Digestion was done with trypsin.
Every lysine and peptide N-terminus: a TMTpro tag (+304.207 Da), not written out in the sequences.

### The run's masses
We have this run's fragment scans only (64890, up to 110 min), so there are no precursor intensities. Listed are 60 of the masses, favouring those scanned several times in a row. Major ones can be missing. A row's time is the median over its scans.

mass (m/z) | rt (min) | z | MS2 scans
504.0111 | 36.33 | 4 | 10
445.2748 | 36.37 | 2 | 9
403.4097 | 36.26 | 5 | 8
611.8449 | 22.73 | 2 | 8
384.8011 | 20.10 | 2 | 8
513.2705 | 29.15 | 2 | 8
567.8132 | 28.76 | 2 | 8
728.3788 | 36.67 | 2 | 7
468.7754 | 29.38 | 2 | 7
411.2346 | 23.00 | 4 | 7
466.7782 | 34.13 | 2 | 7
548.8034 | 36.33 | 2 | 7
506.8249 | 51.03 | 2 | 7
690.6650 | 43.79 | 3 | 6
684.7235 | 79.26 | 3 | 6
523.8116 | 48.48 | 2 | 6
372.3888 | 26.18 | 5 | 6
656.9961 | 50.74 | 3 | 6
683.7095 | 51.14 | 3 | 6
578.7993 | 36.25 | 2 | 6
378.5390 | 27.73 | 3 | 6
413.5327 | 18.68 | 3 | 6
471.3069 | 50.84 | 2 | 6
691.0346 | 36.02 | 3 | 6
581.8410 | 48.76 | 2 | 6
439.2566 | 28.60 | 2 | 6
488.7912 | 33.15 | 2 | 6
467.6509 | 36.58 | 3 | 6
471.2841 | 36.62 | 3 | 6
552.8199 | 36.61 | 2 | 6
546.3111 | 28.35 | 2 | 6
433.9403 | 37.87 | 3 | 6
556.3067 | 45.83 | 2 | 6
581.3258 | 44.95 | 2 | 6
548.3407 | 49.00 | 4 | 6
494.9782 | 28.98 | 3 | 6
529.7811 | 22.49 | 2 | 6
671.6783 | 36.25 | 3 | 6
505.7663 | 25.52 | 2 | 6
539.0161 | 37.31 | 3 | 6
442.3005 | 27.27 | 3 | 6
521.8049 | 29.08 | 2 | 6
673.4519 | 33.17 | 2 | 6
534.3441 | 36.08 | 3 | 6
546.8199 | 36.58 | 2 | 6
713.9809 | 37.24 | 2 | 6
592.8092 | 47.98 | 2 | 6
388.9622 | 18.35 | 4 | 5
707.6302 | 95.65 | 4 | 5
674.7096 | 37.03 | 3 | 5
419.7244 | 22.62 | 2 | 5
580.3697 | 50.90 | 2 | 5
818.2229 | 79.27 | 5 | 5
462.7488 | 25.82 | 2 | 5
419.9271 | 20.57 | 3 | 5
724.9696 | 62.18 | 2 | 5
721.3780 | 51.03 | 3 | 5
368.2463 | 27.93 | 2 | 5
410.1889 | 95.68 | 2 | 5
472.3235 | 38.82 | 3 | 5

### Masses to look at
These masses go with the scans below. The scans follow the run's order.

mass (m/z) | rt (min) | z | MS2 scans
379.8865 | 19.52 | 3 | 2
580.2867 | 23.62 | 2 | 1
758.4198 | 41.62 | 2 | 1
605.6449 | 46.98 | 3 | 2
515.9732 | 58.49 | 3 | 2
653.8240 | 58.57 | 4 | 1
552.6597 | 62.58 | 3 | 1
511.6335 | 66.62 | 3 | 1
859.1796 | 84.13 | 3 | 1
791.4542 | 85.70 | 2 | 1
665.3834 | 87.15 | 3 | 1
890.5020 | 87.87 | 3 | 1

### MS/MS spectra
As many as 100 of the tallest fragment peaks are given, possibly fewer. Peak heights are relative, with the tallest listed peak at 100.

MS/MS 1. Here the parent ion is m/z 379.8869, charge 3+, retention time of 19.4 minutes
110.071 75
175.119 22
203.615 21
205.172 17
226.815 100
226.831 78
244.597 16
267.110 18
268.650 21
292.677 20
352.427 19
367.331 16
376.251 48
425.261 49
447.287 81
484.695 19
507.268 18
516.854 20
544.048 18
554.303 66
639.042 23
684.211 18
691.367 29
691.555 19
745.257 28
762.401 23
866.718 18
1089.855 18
Call: AAHEHIR (98%)
Fragment ions: immonium H (110.07), y1 (175.12), internal HE (267.11), y4-H2O^2 (268.65), b3^2 (292.68), b1 (376.25), y3 (425.26), b2 (447.29), y4 (554.30), y5 (691.37), y6 (762.40)

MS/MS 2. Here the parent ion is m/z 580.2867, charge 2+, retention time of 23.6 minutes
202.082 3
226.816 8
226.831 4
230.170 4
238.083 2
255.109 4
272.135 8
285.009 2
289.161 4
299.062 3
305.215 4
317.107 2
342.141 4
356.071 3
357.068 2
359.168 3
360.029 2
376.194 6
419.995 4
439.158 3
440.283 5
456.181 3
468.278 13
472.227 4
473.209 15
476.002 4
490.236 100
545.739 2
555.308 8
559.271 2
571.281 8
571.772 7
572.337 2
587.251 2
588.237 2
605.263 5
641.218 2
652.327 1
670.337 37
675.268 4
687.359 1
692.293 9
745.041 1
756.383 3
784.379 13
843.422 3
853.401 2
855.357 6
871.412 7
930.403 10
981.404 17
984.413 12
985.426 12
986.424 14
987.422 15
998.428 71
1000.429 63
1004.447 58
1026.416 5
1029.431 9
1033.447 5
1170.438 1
Call: YSDNSNR (99%)
Fragment ions: internal NS (202.08), y2-NH3 (272.14), y2 (289.16), intact tag (305.22), internal SDN (317.11), y3-NH3 (359.17), y3 (376.19), a1 (440.28), b1 (468.28), y4-H2O (472.23), y4-NH3 (473.21), y4 (490.24), b2 (555.31), p-H2O^2 (571.28), p-NH3^2 (571.77), y5-H2O (587.25), y5-NH3 (588.24), y5 (605.26), b3-H2O (652.33), b3 (670.34), y6-NH3 (675.27), y6 (692.29), a4 (756.38), b4 (784.38), b5-H2O (853.40), b5 (871.41)

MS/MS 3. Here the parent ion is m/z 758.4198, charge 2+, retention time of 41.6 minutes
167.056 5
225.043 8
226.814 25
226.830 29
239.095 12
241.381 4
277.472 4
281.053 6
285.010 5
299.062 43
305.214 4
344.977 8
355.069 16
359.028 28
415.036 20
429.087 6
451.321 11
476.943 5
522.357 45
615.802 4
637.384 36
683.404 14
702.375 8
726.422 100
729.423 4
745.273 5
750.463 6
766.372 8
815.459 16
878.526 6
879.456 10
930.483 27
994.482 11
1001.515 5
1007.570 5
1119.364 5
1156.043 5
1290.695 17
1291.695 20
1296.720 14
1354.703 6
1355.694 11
Call: GM(+15.99)EGAIN(+0.98)AK (99%)
Fragment ions: intact tag (305.21), y1 (451.32), y2 (522.36), y3 (637.38), b5-CH4SO (702.38), p-CH4SO^2 (726.42), y4 (750.46), b5 (766.37), b6-CH4SO (815.46), y6 (878.53), b6 (879.46), b7-CH4SO (930.48), b7 (994.48), b8-CH4SO (1001.52), y7 (1007.57)

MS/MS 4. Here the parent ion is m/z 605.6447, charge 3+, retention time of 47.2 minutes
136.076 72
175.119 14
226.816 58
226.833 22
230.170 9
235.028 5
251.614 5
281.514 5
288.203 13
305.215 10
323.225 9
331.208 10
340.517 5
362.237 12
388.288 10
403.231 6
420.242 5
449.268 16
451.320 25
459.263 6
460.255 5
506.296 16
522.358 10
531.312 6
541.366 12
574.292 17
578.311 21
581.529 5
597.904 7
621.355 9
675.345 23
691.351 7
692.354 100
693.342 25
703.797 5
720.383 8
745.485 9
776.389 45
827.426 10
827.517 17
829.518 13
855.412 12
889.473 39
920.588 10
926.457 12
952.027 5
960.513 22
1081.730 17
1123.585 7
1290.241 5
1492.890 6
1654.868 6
Call: GSENYALTTNQ(+0.98)GVR (50%); else GSENYALTTN(+0.98)QGVR (45%)
The peaks do not settle the modification site.
Fragment ions for the first candidate: immonium Y (136.08), y1 (175.12), intact tag (305.22), y3 (331.21), b1 (362.24), b2 (449.27), y4 (460.26), y5 (574.29), b3 (578.31), y6 (675.35), b4 (692.35), y7 (776.39), a5 (827.43), b5 (855.41), y8 (889.47), b6 (926.46), y9 (960.51), y10 (1123.59)

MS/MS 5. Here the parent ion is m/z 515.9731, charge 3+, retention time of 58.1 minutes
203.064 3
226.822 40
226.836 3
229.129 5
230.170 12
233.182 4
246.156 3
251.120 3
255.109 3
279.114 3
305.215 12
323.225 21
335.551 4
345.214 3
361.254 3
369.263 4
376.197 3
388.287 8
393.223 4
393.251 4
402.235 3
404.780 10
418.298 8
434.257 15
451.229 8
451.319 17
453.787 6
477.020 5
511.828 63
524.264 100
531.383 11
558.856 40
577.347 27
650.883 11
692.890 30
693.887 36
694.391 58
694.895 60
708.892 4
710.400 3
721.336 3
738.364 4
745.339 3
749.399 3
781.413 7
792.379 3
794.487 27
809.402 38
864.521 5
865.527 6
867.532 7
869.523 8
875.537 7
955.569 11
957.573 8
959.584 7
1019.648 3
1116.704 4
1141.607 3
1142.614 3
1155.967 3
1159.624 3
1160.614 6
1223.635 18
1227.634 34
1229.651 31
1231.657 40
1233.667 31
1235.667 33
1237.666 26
Call: KAVDMFAR (99%)
Fragment ions: y2-NH3 (229.13), y2 (246.16), intact tag (305.22), b1^2 (369.26), y3-NH3 (376.20), y3 (393.22), b2^2 (404.78), b4^2 (511.83), y4 (524.26), b5^2 (577.35), b6^2 (650.88), y6-NH3 (721.34), y6 (738.36), y7 (809.40)

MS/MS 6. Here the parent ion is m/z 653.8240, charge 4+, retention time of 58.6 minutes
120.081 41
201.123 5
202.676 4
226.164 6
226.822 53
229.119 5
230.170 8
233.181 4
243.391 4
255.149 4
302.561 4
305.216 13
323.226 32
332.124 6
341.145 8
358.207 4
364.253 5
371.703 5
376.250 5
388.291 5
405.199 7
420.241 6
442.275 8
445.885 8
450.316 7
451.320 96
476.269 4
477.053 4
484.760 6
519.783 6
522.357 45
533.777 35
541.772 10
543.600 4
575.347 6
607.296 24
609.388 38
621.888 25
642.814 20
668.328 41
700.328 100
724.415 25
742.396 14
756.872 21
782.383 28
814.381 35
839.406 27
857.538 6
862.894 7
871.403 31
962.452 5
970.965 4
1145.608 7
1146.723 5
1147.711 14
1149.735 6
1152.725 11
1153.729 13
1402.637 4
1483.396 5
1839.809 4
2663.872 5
Call: YRPETDM(+15.99)ADLDNFDSAK (99%)
Fragment ions: immonium F (120.08), internal DL-CO (201.12), y1^2 (226.16), internal DL (229.12), intact tag (305.22), y1 (451.32), b5^2 (476.27), y2 (522.36), b6^2 (533.78), y7-H2O^2 (541.77), b7^2 (607.30), y3 (609.39), b8^2 (642.81), b9^2 (700.33), y4 (724.42), b10^2 (756.87), b11^2 (814.38), b12-NH3^2 (862.89), b12^2 (871.40)

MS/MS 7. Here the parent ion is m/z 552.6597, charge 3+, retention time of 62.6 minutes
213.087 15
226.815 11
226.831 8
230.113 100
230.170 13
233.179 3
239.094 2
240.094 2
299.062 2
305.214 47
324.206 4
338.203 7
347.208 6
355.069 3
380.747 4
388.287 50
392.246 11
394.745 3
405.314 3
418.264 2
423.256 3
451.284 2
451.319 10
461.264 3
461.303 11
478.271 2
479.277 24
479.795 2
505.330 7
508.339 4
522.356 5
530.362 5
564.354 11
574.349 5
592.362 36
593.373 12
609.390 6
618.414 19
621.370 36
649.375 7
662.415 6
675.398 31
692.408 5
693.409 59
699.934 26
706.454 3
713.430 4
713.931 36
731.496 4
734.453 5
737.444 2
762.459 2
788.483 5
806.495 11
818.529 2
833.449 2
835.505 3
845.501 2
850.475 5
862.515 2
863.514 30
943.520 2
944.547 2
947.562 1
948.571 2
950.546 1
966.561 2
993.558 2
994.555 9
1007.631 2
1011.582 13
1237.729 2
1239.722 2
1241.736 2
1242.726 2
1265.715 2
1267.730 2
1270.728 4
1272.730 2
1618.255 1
Call: SSLTIGMKPN (99%)
Fragment ions: y2-NH3 (213.09), y2 (230.11), intact tag (305.21), b1 (392.25), a2 (451.28), b2-H2O (461.26), b2 (479.28), internal KP (530.36), b3-H2O (574.35), b3 (592.36), internal GMK (621.37), y3 (662.42), b4-H2O (675.40), b4 (693.41), b8^2 (713.93), internal IGMK (734.45), b9^2 (762.46), b5-H2O (788.48), b5 (806.50), y5-NH3 (833.45), b6-H2O (845.50), y5 (850.48), b6 (863.51), a7 (966.56), b7 (994.56)

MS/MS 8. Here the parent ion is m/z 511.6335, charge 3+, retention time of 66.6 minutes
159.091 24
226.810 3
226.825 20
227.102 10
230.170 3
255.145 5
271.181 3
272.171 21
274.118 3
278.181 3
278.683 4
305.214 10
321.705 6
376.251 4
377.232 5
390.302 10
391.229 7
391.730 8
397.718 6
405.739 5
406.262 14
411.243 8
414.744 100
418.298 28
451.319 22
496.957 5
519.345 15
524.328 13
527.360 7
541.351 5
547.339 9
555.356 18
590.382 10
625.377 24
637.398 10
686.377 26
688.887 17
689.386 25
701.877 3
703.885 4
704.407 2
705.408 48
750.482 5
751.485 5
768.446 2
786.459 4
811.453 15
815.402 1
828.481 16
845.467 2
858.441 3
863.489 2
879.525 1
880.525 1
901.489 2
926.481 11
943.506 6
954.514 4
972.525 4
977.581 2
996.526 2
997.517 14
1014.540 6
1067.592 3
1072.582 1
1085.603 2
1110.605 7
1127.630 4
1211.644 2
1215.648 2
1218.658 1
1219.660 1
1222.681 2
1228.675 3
Call: TLADWTLRPR (99%)
Fragment ions: immonium W (159.09), y2-NH3 (255.15), y4^2 (271.18), y2 (272.17), intact tag (305.21), y5^2 (321.71), y6-H2O^2 (405.74), b1 (406.26), y3-NH3 (411.24), y6^2 (414.74), b2 (519.35), y4-NH3 (524.33), y4 (541.35), b3 (590.38), y5-NH3 (625.38), b4 (705.41), y6-NH3 (811.45), y6 (828.48), y7-NH3 (926.48), y7 (943.51), y8-H2O (996.53), y8-NH3 (997.52), y8 (1014.54), y9-NH3 (1110.61), y9 (1127.63)

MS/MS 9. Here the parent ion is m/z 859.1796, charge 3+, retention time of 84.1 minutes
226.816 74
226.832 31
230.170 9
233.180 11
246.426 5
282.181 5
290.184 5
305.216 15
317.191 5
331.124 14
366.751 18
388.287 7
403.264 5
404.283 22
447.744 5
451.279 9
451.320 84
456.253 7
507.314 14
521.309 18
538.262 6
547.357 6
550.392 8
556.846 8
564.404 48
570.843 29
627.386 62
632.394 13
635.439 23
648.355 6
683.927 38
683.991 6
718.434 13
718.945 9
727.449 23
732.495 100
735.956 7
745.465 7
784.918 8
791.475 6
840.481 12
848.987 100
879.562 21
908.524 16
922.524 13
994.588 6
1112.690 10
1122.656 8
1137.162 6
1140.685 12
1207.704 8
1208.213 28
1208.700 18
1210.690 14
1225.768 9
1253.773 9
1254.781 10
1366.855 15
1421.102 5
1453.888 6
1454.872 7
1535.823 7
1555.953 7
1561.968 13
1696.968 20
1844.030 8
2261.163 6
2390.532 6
Call: GARPQNLVLLSQDFPALK (99%)
Fragment ions: internal PAL (282.18), intact tag (305.22), internal SQD (331.12), y4^2 (366.75), y1 (451.32), b6-NH3^2 (456.25), b7^2 (521.31), y2 (564.40), b8^2 (570.84), b9^2 (627.39), y3 (635.44), b10^2 (683.93), y10^2 (718.43), b11^2 (727.45), y4 (732.50), b12^2 (791.48), b13-NH3^2 (840.48), b13^2 (848.99), y5 (879.56), b14^2 (922.52), y6 (994.59), a8 (1112.69), y7 (1122.66), b8 (1140.69), a9 (1225.77), b9 (1253.77), b9+i (1254.78), b10 (1366.86), b11 (1453.89), b13 (1696.97), b14 (1844.03)

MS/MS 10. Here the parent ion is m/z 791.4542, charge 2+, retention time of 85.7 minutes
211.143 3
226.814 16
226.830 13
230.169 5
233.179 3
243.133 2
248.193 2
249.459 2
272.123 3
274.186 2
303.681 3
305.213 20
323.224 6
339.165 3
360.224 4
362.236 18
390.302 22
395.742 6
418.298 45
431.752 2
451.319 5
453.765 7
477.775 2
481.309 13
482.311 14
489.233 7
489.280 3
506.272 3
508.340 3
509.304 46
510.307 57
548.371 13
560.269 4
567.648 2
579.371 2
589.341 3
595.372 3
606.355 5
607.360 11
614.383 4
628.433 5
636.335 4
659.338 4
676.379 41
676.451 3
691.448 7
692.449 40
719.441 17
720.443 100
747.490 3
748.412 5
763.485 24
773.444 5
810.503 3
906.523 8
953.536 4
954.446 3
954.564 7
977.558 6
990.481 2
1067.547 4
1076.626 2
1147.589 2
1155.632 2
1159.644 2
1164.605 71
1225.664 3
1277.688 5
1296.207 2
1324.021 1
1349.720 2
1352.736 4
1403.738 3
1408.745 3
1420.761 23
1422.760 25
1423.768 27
Call: LPLYDAVTMVR (99%)
Fragment ions: y2 (274.19), intact tag (305.21), a1 (390.30), b1 (418.30), internal PLYD (489.23), y4 (506.27), internal PLYDA (560.27), b3 (628.43), internal PLYDAV (659.34), y6 (676.38), b5 (906.52), b6 (977.56), y9 (1067.55), b7 (1076.63), y10 (1164.61)

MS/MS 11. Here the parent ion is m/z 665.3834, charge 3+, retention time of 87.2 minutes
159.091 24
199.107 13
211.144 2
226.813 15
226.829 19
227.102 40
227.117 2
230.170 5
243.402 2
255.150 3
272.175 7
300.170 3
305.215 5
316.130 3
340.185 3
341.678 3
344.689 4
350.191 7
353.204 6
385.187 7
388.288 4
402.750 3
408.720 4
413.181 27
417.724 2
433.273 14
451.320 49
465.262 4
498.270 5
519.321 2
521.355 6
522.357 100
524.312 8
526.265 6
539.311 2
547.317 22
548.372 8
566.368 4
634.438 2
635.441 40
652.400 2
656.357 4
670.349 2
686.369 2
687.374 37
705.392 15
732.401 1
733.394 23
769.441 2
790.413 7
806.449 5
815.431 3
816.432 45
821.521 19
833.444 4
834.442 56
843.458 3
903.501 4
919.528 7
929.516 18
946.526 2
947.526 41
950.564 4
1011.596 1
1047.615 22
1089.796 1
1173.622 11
Call: QNWTIPEWLAK (99%)
Fragment ions: immonium W (159.09), internal PE-CO (199.11), internal IP (211.14), internal PE (227.10), internal WL-CO (272.18), internal WL (300.17), intact tag (305.22), internal EW (316.13), internal IPE (340.19), y4-NH3^2 (402.75), internal PEW (413.18), b1 (433.27), y1 (451.32), internal WTIP (498.27), a2 (519.32), y2 (522.36), y6^2 (524.31), internal IPEW (526.27), b2 (547.32), y3 (635.44), b3 (733.39), a4 (806.45), b4-H2O (816.43), y4 (821.52), b4 (834.44), a5 (919.53), b5-H2O (929.52), b5 (947.53), y5 (950.56), y6 (1047.62), b7 (1173.62)

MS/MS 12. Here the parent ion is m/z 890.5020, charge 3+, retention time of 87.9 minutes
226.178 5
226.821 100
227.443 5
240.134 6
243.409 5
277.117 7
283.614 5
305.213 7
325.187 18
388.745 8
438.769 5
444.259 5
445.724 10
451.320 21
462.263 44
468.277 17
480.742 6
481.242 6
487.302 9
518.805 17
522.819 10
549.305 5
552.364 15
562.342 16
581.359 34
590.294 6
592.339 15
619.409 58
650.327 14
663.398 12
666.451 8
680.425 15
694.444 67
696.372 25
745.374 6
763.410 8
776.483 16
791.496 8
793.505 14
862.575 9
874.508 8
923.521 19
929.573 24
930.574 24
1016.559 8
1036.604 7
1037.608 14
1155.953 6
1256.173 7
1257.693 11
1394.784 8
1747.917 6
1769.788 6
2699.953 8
Call: TGSLIM(+15.99)IFEVEGAAPAAAPAK picked at isotope +1 (90%)
Fragment ions: internal AAP (240.13), intact tag (305.21), y1 (451.32), y3 (619.41), b4 (663.40), b5 (776.48), b6 (923.52), y7 (929.57), y7+i (930.57), b7 (1036.60), b7+i (1037.61)

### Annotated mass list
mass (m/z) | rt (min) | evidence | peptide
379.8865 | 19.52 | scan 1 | AAHEHIR
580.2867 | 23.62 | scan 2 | YSDNSNR
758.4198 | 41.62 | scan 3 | GM(+15.99)EGAIN(+0.98)AK
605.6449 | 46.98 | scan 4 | GSENYALTTNQ(+0.98)GVR (site uncertain)
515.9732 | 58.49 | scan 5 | KAVDMFAR
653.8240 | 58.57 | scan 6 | YRPETDM(+15.99)ADLDNFDSAK
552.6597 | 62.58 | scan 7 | SSLTIGMKPN
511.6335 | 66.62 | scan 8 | TLADWTLRPR
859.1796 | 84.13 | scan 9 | GARPQNLVLLSQDFPALK
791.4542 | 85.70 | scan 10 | LPLYDAVTMVR
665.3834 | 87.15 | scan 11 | QNWTIPEWLAK
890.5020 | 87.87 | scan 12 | TGSLIM(+15.99)IFEVEGAAPAAAPAK picked at isotope +1